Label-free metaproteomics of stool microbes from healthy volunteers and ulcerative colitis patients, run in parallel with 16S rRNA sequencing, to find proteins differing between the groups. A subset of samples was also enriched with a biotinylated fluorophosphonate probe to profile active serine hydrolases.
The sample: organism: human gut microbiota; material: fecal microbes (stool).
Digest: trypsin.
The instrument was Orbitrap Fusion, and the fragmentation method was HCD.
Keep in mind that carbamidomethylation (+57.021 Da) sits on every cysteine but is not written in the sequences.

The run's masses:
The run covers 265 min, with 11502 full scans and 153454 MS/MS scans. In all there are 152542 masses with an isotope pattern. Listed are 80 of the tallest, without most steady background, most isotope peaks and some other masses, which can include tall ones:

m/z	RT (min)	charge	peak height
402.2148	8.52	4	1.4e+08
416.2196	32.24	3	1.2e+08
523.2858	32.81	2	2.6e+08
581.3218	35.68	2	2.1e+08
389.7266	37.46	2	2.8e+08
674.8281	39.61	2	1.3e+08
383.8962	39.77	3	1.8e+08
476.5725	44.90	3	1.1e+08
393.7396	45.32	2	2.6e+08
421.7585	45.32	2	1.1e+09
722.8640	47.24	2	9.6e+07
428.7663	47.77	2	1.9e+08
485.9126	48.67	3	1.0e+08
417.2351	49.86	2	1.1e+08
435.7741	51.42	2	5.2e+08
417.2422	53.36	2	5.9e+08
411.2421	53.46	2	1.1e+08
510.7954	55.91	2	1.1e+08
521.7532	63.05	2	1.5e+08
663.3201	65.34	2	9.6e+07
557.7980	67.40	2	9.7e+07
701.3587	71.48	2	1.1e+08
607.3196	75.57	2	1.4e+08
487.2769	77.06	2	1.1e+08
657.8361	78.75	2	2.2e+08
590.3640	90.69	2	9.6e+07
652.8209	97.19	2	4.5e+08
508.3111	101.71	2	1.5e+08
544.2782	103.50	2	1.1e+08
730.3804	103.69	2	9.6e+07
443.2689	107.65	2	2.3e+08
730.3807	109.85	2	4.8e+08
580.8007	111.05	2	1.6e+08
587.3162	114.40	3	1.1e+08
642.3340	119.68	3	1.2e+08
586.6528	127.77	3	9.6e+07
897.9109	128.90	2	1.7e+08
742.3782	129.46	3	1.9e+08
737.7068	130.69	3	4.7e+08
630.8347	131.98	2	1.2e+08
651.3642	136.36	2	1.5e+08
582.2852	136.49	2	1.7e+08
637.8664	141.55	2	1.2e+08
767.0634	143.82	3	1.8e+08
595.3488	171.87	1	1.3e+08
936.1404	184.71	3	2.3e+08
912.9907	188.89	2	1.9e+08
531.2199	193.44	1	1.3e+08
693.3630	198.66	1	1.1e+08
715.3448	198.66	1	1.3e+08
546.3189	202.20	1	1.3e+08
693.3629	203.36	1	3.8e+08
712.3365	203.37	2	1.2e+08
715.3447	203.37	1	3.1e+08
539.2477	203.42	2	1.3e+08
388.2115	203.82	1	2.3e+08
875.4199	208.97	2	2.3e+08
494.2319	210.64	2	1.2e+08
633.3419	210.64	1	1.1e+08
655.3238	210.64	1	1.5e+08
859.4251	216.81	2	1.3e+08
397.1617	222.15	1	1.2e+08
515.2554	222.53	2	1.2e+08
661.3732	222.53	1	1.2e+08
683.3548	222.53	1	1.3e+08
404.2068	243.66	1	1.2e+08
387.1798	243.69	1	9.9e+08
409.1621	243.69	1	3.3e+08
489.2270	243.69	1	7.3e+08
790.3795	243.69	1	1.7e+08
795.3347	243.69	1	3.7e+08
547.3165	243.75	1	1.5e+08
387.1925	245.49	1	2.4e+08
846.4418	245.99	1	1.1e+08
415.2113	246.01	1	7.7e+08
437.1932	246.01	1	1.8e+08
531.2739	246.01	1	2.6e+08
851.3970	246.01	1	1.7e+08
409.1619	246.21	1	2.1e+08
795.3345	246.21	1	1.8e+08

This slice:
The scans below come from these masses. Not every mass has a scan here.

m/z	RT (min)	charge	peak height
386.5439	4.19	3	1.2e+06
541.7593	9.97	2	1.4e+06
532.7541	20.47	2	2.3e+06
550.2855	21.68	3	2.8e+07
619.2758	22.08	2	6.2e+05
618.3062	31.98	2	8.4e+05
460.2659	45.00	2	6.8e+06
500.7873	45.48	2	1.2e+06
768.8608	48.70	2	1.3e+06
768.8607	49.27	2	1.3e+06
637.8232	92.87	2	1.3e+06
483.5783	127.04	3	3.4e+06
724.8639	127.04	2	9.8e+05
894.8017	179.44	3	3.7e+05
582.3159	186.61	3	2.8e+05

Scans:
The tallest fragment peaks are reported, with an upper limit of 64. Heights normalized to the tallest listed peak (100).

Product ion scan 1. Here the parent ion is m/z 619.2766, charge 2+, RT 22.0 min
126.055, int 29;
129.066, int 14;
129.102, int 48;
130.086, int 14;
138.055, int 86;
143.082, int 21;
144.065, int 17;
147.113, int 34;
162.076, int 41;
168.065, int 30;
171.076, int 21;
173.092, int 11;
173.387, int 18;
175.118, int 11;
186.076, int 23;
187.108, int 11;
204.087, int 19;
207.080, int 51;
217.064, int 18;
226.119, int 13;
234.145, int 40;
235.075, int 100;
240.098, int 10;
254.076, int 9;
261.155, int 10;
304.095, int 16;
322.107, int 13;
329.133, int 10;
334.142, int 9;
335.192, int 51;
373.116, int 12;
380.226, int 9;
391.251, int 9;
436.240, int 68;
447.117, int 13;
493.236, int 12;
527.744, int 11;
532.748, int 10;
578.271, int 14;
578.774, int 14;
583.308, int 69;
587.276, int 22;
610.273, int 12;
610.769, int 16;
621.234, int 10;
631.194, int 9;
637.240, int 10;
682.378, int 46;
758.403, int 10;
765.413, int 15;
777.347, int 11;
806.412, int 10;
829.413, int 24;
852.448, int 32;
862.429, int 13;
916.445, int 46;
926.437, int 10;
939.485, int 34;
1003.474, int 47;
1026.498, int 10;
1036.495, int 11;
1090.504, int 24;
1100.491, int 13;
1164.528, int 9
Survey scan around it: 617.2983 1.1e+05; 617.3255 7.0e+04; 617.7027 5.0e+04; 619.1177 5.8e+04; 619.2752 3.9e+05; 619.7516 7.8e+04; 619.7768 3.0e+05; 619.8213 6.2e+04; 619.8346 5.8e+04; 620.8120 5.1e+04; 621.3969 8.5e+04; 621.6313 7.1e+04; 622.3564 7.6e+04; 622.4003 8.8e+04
Peptide: M[+15.9949]SSSM[+15.9949]VFTTSK, 99%
Ions assigned:
129.102,y(1)-H2O
130.086,y(1)-NH3
147.113,y(1)
171.076,b(2)-CH4SO
207.080,a(2)
217.064,b(2)-H2O
234.145,y(2)
235.075,b(2)
304.095,b(3)-H2O
322.107,b(3)
334.142,int. SM[+15.9949]V
335.192,y(3)
436.240,y(4)
493.236,y(9)-H2O++
583.308,y(5)
587.276,p-CH4SO++
610.273,p-H2O++
682.378,y(6)
765.413,y(7)-CH4SO
829.413,y(7)
852.448,y(8)-CH4SO
916.445,y(8)
1003.474,y(9)
1090.504,y(10)

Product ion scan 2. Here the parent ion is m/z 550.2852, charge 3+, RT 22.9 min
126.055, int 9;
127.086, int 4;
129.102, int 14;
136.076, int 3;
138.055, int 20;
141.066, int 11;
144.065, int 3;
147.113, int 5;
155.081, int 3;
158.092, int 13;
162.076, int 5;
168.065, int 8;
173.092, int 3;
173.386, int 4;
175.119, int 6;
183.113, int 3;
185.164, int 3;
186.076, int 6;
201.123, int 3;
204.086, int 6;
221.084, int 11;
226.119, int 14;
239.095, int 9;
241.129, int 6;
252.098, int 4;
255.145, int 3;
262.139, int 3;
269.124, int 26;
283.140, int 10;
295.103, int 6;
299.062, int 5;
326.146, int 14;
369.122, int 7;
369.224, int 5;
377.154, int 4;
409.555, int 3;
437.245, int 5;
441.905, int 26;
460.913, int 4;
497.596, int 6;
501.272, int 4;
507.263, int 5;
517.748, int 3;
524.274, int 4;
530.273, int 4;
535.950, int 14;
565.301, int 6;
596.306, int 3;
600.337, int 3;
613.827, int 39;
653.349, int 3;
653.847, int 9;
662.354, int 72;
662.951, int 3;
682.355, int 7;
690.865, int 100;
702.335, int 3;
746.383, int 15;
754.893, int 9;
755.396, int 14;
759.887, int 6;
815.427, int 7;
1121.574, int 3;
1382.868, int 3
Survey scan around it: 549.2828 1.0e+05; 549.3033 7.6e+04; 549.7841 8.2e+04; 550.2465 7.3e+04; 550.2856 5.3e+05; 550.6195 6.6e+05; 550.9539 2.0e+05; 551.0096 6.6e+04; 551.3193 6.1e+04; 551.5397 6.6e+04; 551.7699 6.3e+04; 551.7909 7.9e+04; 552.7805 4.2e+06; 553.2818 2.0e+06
Peptide: none found

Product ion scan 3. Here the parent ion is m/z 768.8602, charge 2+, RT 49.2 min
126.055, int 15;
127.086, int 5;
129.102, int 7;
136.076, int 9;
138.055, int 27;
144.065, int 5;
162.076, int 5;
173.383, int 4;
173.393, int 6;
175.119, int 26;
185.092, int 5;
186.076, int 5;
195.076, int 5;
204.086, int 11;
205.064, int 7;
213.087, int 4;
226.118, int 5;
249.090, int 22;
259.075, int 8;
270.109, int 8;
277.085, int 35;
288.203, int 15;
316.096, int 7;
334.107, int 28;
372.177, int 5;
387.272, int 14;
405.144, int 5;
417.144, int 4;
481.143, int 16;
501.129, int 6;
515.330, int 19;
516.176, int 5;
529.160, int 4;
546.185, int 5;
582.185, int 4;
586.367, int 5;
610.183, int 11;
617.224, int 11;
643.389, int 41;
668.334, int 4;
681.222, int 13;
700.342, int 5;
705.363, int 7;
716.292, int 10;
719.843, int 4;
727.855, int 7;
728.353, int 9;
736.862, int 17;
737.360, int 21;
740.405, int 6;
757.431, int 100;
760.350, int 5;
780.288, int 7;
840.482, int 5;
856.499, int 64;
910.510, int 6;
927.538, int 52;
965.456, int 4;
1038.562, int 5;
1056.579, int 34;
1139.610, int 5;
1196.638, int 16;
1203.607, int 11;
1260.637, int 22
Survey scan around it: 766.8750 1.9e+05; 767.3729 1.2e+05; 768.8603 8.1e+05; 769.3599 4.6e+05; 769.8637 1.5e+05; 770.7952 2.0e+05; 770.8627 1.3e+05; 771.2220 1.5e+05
Peptide: M[+15.9949]EGM[+15.9949]EAVNGAQVIR, 99%
Ions assigned:
175.119,y(1)
205.064,int. GM[+15.9949]
213.087,b(2)-CH4SO
249.090,a(2)
259.075,b(2)-H2O
270.109,b(3)-CH4SO
277.085,b(2)
288.203,y(2)
316.096,b(3)-H2O
334.107,b(3)
387.272,y(3)
405.144,int. GM[+15.9949]EA
417.144,b(4)-CH4SO
481.143,b(4)
515.330,y(4)
546.185,b(5)-CH4SO
582.185,a(5)
586.367,y(5)
610.183,b(5)
617.224,b(6)-CH4SO
643.389,y(6)
681.222,b(6)
716.292,b(7)-CH4SO
736.862,p-CH4SO++
737.360,p-CH4SO++ 13C
740.405,y(7)-NH3
757.431,y(7)
760.350,p-NH3++
780.288,b(7)
856.499,y(8)
910.510,y(9)-NH3
927.538,y(9)
1038.562,y(10)-H2O
1056.579,y(10)
1139.610,y(11)-CH4SO
1196.638,y(12)-CH4SO
1203.607,y(11)
1260.637,y(12)

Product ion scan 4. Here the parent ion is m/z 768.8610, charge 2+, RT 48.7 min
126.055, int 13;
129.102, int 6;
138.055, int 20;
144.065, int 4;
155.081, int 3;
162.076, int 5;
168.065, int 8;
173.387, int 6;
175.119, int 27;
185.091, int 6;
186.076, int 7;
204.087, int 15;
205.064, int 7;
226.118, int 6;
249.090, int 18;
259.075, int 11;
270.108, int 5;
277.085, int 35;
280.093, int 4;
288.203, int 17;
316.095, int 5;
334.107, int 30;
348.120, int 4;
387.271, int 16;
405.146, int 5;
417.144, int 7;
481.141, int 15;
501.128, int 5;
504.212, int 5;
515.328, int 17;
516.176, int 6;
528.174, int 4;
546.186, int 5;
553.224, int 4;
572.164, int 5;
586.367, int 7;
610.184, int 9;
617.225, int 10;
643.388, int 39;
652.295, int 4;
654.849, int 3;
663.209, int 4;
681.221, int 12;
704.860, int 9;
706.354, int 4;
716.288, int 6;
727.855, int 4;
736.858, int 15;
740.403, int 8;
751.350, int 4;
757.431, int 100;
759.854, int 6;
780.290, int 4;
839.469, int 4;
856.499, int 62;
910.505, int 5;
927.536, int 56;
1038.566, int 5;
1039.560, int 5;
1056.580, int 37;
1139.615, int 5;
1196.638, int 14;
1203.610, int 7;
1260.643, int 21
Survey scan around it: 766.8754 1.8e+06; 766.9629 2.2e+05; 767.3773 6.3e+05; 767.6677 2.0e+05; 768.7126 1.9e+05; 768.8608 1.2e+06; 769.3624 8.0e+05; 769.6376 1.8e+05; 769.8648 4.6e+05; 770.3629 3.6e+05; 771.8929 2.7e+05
The same precursor as scan 3 and at about the same time. Recurring here: that scan's y(5), y(6), y(7), y(8), y(9), y(10), y(11) and y(12).
Peptide: M[+15.9949]EGM[+15.9949]EAVNGAQVIR, 99%
Ions assigned:
175.119,y(1)
205.064,int. GM[+15.9949]
249.090,a(2)
259.075,b(2)-H2O
270.108,b(3)-CH4SO
277.085,b(2)
288.203,y(2)
316.095,b(3)-H2O
334.107,b(3)
348.120,int. M[+15.9949]EA
387.271,y(3)
405.146,int. GM[+15.9949]EA
417.144,b(4)-CH4SO
481.141,b(4)
515.328,y(4)
546.186,b(5)-CH4SO
586.367,y(5)
610.184,b(5)
617.225,b(6)-CH4SO
643.388,y(6)
663.209,b(6)-H2O
681.221,b(6)
716.288,b(7)-CH4SO
736.858,p-CH4SO++
740.403,y(7)-NH3
757.431,y(7)
759.854,p-H2O++
780.290,b(7)
839.469,y(8)-NH3
856.499,y(8)
910.505,y(9)-NH3
927.536,y(9)
1038.566,y(10)-H2O
1039.560,y(10)-NH3
1056.580,y(10)
1139.615,y(11)-CH4SO
1196.638,y(12)-CH4SO
1203.610,y(11)
1260.643,y(12)

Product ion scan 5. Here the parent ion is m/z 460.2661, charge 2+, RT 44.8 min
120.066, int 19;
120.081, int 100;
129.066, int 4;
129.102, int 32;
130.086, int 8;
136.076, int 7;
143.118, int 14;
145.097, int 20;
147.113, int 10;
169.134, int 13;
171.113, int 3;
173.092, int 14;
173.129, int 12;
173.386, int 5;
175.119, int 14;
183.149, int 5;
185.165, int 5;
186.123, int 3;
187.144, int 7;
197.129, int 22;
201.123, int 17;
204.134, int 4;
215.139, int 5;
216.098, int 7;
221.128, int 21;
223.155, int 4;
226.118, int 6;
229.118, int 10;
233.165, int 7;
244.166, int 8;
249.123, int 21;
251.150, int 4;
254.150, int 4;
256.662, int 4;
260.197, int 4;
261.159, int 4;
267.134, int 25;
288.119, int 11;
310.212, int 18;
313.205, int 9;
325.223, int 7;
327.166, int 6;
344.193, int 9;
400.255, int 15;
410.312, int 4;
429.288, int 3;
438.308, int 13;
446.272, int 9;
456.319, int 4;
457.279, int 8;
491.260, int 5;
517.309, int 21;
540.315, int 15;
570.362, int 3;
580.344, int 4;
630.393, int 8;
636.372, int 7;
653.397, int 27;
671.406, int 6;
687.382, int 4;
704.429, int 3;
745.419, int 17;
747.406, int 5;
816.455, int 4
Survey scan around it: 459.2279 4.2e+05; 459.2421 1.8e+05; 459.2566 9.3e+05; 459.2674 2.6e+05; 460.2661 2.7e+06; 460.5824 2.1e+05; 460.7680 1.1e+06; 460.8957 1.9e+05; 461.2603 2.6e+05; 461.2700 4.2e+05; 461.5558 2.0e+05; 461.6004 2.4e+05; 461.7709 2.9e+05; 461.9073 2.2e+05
Peptide: TNKPVIFT, 98%
Ions assigned:
120.066,y(1)
120.081,F immonium
216.098,b(2)
221.128,b(4)++
249.123,y(2)-H2O
267.134,y(2)
310.212,int. PVI
325.223,int. KPV
327.166,b(3)-NH3
344.193,b(3)
438.308,int. KPVI
457.279,int. PVIF
540.315,b(5)
636.372,b(6)-NH3
653.397,b(6)
704.429,y(6)

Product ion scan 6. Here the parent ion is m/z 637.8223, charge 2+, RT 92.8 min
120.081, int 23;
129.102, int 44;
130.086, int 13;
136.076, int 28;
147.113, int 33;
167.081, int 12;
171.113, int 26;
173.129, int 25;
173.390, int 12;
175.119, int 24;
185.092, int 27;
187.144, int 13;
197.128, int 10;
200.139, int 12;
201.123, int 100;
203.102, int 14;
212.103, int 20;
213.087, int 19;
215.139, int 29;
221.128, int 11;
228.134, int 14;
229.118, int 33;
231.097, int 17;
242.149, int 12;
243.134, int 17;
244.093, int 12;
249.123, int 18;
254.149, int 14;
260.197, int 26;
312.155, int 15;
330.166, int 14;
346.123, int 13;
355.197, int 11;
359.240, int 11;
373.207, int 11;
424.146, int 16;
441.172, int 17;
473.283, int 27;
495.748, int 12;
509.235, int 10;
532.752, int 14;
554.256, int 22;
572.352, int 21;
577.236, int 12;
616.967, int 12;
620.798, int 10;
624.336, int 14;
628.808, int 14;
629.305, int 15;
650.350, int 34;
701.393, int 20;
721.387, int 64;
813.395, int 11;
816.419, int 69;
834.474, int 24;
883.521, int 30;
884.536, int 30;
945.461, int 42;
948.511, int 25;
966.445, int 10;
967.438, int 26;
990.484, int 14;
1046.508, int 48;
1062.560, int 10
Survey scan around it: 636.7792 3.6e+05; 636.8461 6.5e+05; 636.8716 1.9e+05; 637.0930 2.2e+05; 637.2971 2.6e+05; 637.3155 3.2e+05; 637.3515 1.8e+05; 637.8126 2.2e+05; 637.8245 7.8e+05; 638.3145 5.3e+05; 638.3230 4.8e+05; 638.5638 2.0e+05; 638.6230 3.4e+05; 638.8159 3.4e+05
Peptide: DPNNLAFNEIK, 99%
Ions assigned:
120.081,F immonium
129.102,y(1)-H2O
130.086,y(1)-NH3
147.113,y(1)
185.092,a(2)
213.087,b(2)
260.197,y(2)
424.146,b(4)-NH3
441.172,b(4)
554.256,b(5)
629.305,p-NH3++
650.350,y(5)
721.387,y(6)
834.474,y(7)
948.511,y(8)
1062.560,y(9)

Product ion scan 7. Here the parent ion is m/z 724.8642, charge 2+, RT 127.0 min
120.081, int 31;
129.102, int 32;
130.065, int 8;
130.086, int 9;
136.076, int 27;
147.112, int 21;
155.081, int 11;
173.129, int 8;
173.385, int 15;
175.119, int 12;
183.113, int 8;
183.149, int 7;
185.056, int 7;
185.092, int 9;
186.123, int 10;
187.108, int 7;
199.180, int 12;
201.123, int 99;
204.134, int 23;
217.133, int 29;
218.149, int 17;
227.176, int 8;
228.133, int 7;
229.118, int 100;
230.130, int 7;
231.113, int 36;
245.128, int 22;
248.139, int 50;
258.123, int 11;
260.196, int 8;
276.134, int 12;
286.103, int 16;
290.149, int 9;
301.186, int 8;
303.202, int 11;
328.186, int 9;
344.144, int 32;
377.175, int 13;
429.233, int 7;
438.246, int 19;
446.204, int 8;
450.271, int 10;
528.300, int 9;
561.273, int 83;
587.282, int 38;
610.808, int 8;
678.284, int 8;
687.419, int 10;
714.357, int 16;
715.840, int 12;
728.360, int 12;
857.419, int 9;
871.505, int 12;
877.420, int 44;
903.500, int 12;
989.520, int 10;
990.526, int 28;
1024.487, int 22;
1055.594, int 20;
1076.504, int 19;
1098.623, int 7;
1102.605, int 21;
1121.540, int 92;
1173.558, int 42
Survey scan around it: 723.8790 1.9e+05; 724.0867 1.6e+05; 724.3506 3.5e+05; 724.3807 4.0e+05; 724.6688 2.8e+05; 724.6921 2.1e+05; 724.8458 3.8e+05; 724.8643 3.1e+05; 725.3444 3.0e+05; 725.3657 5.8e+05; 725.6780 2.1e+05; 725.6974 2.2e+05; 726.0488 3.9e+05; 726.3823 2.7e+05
Peptide: DIVPFYFEHGPK, 95%
Ions assigned:
120.081,F immonium
129.102,y(1)-H2O
130.086,y(1)-NH3
136.076,Y immonium
147.112,y(1)
155.081,int. GP
201.123,a(2)
217.133,int. PF-CO
229.118,b(2)
245.128,int. PF
301.186,y(3)
328.186,b(3)
438.246,y(4)
561.273,y(9)++
610.808,y(10)++
714.357,y(6)
877.420,y(7)
1024.487,y(8)
1121.540,y(9)

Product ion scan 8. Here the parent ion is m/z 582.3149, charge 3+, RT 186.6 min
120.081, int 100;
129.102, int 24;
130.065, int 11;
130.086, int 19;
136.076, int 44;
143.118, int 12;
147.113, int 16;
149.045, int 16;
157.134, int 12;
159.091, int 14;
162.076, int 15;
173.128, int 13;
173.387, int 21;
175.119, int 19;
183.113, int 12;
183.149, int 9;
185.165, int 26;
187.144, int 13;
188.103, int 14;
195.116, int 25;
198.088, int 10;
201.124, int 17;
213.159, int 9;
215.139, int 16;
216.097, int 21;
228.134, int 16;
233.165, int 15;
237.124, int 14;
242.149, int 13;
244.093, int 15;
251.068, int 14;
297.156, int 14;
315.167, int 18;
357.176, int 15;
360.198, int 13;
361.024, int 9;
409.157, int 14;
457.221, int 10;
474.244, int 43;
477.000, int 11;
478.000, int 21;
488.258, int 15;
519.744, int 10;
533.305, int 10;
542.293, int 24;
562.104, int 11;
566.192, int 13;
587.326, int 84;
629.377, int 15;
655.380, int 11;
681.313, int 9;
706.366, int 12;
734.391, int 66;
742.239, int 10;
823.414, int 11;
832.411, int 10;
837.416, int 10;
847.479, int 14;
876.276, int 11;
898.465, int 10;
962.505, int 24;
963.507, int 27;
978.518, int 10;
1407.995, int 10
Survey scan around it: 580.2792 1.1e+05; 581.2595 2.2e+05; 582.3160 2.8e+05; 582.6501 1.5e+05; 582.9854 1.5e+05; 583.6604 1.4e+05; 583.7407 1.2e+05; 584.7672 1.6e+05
Peptide: NTVLNLQDLFLNNAR, 99%
Ions assigned:
120.081,F immonium
173.128,int. TV-CO
175.119,y(1)
183.113,int. TV-H2O
185.165,int. VL-CO
188.103,a(2)
198.088,b(2)-H2O
201.124,int. TV
213.159,int. VL
216.097,b(2)
228.134,int. LN
242.149,int. LQ
244.093,int. QD
297.156,b(3)-H2O
315.167,b(3)
357.176,int. LQD
360.198,y(3)
474.244,y(4)
542.293,b(5)
587.326,y(5)
655.380,b(6)
734.391,y(6)
847.479,y(7)
898.465,b(8)
962.505,y(8)
963.507,y(8) 13C

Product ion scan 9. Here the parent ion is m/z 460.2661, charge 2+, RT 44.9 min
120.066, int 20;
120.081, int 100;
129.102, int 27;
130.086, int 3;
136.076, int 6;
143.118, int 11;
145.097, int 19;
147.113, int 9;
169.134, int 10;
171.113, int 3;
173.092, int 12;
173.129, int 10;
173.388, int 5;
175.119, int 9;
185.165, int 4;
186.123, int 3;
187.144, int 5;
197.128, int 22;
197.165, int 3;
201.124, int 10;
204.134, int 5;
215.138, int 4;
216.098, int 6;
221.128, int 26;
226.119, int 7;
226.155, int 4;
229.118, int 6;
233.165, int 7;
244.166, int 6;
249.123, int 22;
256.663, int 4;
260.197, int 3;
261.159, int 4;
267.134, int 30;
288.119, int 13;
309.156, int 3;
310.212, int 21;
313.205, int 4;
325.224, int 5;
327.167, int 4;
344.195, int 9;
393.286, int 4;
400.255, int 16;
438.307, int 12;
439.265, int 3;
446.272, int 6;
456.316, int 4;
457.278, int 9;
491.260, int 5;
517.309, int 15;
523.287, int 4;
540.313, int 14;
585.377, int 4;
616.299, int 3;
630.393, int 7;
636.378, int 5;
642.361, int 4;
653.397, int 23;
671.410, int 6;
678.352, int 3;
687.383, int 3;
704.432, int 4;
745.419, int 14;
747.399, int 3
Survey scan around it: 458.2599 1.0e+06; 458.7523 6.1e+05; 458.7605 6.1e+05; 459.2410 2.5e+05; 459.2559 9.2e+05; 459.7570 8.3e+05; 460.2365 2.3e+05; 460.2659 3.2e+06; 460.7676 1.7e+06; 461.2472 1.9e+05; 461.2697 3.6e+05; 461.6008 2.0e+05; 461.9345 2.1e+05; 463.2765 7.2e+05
Same precursor as scan 5 and at about the same time. The peaks in common include that scan's b(2), b(3), b(4)++, b(5), b(6), y(1), y(2) and y(6).
Peptide: TNKPVIFT, 98%
Ions assigned:
120.066,y(1)
120.081,F immonium
169.134,int. PV-CO
197.128,int. PV
216.098,b(2)
221.128,b(4)++
226.155,int. KP
233.165,int. IF-CO
249.123,y(2)-H2O
261.159,int. IF
267.134,y(2)
310.212,int. PVI
325.224,int. KPV
327.167,b(3)-NH3
344.195,b(3)
438.307,int. KPVI
439.265,int. NKPV
457.278,int. PVIF
523.287,b(5)-NH3
540.313,b(5)
636.378,b(6)-NH3
653.397,b(6)
704.432,y(6)

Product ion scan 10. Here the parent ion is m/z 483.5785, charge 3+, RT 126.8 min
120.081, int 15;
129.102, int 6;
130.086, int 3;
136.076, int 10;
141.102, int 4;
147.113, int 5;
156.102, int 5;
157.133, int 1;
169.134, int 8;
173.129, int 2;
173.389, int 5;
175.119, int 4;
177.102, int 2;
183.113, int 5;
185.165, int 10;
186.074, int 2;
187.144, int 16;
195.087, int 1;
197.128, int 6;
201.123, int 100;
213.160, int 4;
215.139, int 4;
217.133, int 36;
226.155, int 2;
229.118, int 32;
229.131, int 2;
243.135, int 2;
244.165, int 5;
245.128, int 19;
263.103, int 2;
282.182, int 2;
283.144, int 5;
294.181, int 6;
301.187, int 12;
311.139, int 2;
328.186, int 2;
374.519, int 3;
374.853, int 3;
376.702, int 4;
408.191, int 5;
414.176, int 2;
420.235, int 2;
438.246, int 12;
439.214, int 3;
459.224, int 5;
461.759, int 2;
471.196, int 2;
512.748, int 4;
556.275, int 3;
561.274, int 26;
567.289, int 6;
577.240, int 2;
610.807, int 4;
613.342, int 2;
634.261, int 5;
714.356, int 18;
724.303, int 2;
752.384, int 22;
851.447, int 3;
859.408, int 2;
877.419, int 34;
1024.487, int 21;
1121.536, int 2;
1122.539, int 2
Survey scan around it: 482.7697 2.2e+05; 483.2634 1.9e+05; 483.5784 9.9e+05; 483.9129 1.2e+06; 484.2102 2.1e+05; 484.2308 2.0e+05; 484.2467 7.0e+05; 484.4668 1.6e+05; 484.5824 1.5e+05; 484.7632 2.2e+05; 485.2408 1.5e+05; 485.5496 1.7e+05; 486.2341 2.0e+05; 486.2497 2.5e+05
Same neutral mass as scan 7, in a different charge state and at about the same time. Recurring here: scan 7's y(3), y(4), y(6), y(7), y(8), y(9), y(9)++ and y(10)++.
Peptide: DIVPFYFEHGPK, 99%
Ions assigned:
120.081,F immonium
129.102,y(1)-H2O
130.086,y(1)-NH3
136.076,Y immonium
147.113,y(1)
169.134,int. VP-CO
185.165,int. IV-CO
195.087,int. HG
197.128,int. VP
201.123,a(2)
213.160,int. IV
217.133,int. PF-CO
226.155,y(2)-H2O
229.118,b(2)
244.165,y(2)
245.128,int. PF
283.144,int. FY-CO
301.187,y(3)
311.139,int. FY
328.186,b(3)
374.519,y(9)+++
374.853,y(9)+++ 13C
408.191,int. PFY
414.176,int. FEH
420.235,y(4)-H2O
438.246,y(4)
439.214,y(7)++
471.196,int. FEHG
512.748,y(8)++
561.274,y(9)++
567.289,y(5)
577.240,int. YFEH
610.807,y(10)++
714.356,y(6)
859.408,y(7)-H2O
877.419,y(7)
1024.487,y(8)
1121.536,y(9)
1122.539,y(9) 13C

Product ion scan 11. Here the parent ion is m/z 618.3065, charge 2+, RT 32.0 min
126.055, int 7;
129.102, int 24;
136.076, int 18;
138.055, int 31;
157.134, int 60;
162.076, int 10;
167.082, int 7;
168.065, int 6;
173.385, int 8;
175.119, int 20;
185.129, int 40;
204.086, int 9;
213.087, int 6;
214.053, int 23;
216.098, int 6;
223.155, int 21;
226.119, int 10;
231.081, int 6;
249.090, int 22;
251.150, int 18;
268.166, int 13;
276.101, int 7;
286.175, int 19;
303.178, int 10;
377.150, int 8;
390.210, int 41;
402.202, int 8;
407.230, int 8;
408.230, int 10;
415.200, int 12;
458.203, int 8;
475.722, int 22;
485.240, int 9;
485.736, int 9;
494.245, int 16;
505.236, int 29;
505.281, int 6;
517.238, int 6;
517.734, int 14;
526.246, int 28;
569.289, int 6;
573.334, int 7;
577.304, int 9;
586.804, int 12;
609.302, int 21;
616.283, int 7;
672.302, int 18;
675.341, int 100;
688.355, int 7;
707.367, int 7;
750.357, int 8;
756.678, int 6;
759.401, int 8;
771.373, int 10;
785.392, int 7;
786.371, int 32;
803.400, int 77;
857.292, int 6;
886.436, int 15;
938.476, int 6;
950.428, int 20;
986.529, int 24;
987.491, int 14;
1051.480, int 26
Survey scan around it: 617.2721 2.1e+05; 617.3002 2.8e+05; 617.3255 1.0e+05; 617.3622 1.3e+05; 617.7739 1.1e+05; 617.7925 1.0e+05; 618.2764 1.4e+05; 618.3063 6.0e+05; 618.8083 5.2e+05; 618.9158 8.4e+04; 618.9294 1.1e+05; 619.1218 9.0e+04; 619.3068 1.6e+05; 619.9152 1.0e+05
Peptide: ALTM[+15.9949]QGLDSQR, 99%
Ions assigned:
157.134,a(2)
175.119,y(1)
185.129,b(2)
216.098,int. SQ
231.081,int. TM[+15.9949]-H2O
249.090,int. TM[+15.9949]
268.166,b(3)-H2O
276.101,int. M[+15.9949]Q
286.175,b(3)
303.178,y(2)
377.150,int. TM[+15.9949]Q
390.210,y(3)
402.202,y(7)++
415.200,b(4)-H2O
475.722,y(8)++
494.245,y(9)-CH4SO++
505.236,y(4)
517.238,y(9)-H2O++
517.734,y(9)-NH3++
526.246,y(9)++
609.302,p-H2O++
675.341,y(6)
785.392,y(7)-H2O
786.371,y(7)-NH3
803.400,y(7)
886.436,y(8)-CH4SO
950.428,y(8)
987.491,y(9)-CH4SO
1051.480,y(9)

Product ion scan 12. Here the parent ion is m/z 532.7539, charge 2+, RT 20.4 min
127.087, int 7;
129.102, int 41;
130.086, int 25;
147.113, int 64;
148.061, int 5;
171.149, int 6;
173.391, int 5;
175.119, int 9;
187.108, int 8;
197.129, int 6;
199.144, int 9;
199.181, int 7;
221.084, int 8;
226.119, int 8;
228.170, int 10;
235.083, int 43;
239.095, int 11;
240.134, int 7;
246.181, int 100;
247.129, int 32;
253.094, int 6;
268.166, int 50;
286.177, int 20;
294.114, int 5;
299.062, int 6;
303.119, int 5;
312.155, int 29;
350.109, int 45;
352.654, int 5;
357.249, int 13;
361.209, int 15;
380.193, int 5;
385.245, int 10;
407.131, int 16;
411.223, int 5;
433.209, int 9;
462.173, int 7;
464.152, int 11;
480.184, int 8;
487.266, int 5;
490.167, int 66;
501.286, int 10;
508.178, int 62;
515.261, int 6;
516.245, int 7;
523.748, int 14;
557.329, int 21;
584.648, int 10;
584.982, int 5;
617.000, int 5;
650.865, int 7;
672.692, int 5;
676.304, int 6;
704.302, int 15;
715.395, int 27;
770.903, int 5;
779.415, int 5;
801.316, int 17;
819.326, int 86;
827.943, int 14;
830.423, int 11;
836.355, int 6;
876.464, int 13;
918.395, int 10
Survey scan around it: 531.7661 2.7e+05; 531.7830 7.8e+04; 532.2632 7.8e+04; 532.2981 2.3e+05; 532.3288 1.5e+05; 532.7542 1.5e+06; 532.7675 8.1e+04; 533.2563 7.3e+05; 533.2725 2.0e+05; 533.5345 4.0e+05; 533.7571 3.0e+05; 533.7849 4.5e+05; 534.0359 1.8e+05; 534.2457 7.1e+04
Peptide: HD[-18.0106]DGTPVDVK, 85%
Ions assigned:
129.102,y(1)-H2O
130.086,y(1)-NH3
147.113,y(1)
197.129,int. PV
228.170,y(2)-H2O
235.083,b(2)
246.181,y(2)
294.114,b(6)-H2O++
303.119,b(6)++
312.155,int. PVD
350.109,b(3)
352.654,b(7)++
361.209,y(3)
407.131,b(4)
411.223,int. PVDV
480.184,a(5)
490.167,b(5)-H2O
508.178,b(5)
523.748,p-H2O++
557.329,y(5)
676.304,a(7)
704.302,b(7)
715.395,y(7)
801.316,b(8)-H2O
819.326,b(8)
830.423,y(8)
918.395,b(9)

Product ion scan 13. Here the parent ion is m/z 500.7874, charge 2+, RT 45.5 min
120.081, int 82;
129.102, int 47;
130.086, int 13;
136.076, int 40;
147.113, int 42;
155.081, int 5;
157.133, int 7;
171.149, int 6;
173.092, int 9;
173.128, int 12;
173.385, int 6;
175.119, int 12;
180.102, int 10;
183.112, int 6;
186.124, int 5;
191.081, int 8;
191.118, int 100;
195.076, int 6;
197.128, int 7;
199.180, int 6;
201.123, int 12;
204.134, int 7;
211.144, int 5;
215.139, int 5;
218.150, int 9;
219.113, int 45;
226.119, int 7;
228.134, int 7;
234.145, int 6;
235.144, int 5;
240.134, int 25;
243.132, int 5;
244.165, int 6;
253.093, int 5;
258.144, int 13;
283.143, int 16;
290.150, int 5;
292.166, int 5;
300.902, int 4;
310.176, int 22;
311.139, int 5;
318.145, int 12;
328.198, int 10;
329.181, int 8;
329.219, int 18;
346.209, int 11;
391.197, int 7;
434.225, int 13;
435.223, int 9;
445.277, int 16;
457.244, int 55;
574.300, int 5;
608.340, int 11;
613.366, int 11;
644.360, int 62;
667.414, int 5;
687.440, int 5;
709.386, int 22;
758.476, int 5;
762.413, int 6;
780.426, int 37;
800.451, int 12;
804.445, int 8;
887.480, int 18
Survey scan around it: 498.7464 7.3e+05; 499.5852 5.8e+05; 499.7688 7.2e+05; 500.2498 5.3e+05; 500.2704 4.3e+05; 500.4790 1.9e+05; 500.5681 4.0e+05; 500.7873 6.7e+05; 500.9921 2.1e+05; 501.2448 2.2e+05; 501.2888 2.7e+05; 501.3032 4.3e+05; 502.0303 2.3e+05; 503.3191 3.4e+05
Peptide: ISGVPITEGK, 99%
Ions assigned:
129.102,y(1)-H2O
130.086,y(1)-NH3
147.113,y(1)
173.128,a(2)
183.112,b(2)-H2O
186.124,y(2)-H2O
201.123,b(2)
204.134,y(2)
240.134,b(3)-H2O
258.144,b(3)
434.225,y(4)
644.360,y(6)
800.451,y(8)
887.480,y(9)
Probable co-eluting peptide: AFATYVQAK, charge 2, m/z 499.77; its peaks: y(2) 218.150, b(2) 219.113, b(3) 290.150, y(3) 346.209, b(4) 391.197, y(4) 445.277, y(5) 608.340, y(6) 709.386, y(7) 780.426

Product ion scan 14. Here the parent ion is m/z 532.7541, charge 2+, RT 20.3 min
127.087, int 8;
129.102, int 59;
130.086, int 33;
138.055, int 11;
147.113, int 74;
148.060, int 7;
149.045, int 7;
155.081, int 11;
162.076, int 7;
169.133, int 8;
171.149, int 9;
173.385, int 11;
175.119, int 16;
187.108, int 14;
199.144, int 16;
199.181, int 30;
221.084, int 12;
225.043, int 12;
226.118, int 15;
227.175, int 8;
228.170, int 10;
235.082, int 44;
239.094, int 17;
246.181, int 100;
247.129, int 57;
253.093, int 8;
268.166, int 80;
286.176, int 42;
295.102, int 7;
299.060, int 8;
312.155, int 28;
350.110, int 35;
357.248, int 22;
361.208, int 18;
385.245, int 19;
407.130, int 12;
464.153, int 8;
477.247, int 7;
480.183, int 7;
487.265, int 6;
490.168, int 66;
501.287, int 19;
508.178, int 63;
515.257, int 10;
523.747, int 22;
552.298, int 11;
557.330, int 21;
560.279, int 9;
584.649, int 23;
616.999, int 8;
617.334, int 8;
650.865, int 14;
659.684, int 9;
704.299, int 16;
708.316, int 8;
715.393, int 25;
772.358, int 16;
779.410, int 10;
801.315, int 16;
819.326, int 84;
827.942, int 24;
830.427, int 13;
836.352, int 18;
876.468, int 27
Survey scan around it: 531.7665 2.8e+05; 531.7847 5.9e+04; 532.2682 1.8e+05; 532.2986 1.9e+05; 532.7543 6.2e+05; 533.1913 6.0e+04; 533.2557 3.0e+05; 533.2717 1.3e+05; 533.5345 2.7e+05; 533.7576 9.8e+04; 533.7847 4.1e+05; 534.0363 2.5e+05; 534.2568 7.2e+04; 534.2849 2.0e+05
The same precursor as scan 12 and at about the same time. The peaks in common include that scan's b(7), b(8), y(1), y(2), y(3), y(5), y(7) and y(8).
Peptide: HD[-18.0106]DGTPVDVK, 85%
Ions assigned:
129.102,y(1)-H2O
130.086,y(1)-NH3
147.113,y(1)
228.170,y(2)-H2O
235.082,b(2)
246.181,y(2)
312.155,int. PVD
350.110,b(3)
361.208,y(3)
407.130,b(4)
480.183,a(5)
490.168,b(5)-H2O
508.178,b(5)
523.747,p-H2O++
557.330,y(5)
704.299,b(7)
715.393,y(7)
801.315,b(8)-H2O
819.326,b(8)
830.427,y(8)

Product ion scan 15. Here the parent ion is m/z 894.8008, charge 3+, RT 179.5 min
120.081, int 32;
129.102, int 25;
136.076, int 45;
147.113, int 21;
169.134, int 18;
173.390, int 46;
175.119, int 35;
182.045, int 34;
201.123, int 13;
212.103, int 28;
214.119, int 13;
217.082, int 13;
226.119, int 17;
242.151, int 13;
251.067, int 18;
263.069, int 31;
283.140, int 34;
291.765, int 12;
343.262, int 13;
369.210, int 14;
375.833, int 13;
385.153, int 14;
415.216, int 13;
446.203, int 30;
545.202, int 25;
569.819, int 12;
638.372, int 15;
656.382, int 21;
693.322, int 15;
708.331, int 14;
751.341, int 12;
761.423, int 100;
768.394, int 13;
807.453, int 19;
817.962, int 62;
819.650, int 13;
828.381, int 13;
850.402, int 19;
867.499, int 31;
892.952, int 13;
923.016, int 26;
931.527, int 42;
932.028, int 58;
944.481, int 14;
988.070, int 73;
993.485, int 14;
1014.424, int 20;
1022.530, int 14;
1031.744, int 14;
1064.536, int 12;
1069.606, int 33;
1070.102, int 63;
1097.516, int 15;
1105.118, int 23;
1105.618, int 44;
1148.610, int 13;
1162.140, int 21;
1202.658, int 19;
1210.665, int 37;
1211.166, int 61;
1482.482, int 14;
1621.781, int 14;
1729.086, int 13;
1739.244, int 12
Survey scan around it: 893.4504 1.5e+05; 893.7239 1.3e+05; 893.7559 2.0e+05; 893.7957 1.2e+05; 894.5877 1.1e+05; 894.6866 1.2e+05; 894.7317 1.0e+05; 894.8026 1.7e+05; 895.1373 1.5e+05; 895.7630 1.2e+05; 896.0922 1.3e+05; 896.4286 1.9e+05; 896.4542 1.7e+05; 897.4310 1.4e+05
Peptide: DM[+15.9949]PNAYIQVLPVGSPVTLDLRPDR, 99%
Ions assigned:
136.076,Y immonium
175.119,y(1)
263.069,b(2)
283.140,int. PNA
446.203,int. PNAY
545.202,b(5)
638.372,y(5)-H2O
656.382,y(5)
761.423,y(14)++
817.962,y(15)++
867.499,y(16)++
923.016,y(17)-NH3++
931.527,y(17)++
932.028,y(17)++ 13C
988.070,y(18)++
1069.606,y(19)++
1070.102,y(19)++ 13C
1105.118,y(20)++
1105.618,y(20)++ 13C
1148.610,b(21)++
1162.140,y(21)++
1210.665,y(22)++
1211.166,y(22)++ 13C

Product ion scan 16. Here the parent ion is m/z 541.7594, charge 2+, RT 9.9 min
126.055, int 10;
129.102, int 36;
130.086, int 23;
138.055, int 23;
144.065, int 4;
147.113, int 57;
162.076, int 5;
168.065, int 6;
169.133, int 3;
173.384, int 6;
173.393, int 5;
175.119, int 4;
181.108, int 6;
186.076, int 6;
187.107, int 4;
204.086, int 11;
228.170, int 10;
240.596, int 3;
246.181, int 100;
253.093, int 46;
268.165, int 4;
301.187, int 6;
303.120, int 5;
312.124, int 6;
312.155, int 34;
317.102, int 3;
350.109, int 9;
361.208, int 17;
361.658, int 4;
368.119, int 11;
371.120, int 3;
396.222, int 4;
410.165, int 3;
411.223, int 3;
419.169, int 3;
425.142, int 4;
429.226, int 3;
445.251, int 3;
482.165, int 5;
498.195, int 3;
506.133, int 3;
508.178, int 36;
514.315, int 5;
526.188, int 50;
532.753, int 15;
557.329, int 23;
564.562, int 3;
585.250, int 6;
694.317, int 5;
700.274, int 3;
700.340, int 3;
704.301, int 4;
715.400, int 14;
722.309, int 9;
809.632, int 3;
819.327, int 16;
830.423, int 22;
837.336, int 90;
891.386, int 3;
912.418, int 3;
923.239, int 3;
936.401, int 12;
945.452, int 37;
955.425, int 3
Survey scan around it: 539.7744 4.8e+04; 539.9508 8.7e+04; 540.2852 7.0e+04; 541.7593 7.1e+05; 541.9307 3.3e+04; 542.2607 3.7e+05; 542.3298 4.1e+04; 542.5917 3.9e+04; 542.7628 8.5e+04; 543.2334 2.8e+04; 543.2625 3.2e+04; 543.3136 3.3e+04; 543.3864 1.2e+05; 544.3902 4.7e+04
Relative to scan 14, this peptide measures about 18.01 Da heavier. Shared peaks include scan 14's y(1), y(2), y(3), y(5), y(7) and y(8). Moved by the same mass: scan 14's b(2) to 253.093, b(3) to 368.119, b(4) to 425.142, b(5) to 526.188, b(7) to 722.309.
Peptide: HDDGTPVDVK, 99%
Ions assigned:
129.102,y(1)-H2O
130.086,y(1)-NH3
147.113,y(1)
228.170,y(2)-H2O
246.181,y(2)
253.093,b(2)
303.120,b(6)-H2O++
312.124,b(6)++
312.155,int. PVD
350.109,b(3)-H2O
361.208,y(3)
361.658,b(7)++
368.119,b(3)
410.165,b(8)-H2O++
411.223,int. PVDV
419.169,b(8)++
425.142,b(4)
498.195,a(5)
508.178,b(5)-H2O
526.188,b(5)
532.753,p-H2O++
557.329,y(5)
694.317,a(7)
704.301,b(7)-H2O
715.400,y(7)
722.309,b(7)
819.327,b(8)-H2O
830.423,y(8)
837.336,b(8)
936.401,b(9)
945.452,y(9)

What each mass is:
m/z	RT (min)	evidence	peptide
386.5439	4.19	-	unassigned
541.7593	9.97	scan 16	HDDGTPVDVK
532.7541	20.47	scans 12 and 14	HD[-18.0106]DGTPVDVK
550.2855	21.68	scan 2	unassigned
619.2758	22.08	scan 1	M[+15.9949]SSSM[+15.9949]VFTTSK
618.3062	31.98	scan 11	ALTM[+15.9949]QGLDSQR
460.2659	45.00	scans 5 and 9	TNKPVIFT
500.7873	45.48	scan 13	ISGVPITEGK
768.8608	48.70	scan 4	M[+15.9949]EGM[+15.9949]EAVNGAQVIR
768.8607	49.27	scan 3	M[+15.9949]EGM[+15.9949]EAVNGAQVIR
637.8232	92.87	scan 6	DPNNLAFNEIK
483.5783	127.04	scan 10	DIVPFYFEHGPK
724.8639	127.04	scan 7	DIVPFYFEHGPK
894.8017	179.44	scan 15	DM[+15.9949]PNAYIQVLPVGSPVTLDLRPDR
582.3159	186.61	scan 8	NTVLNLQDLFLNNAR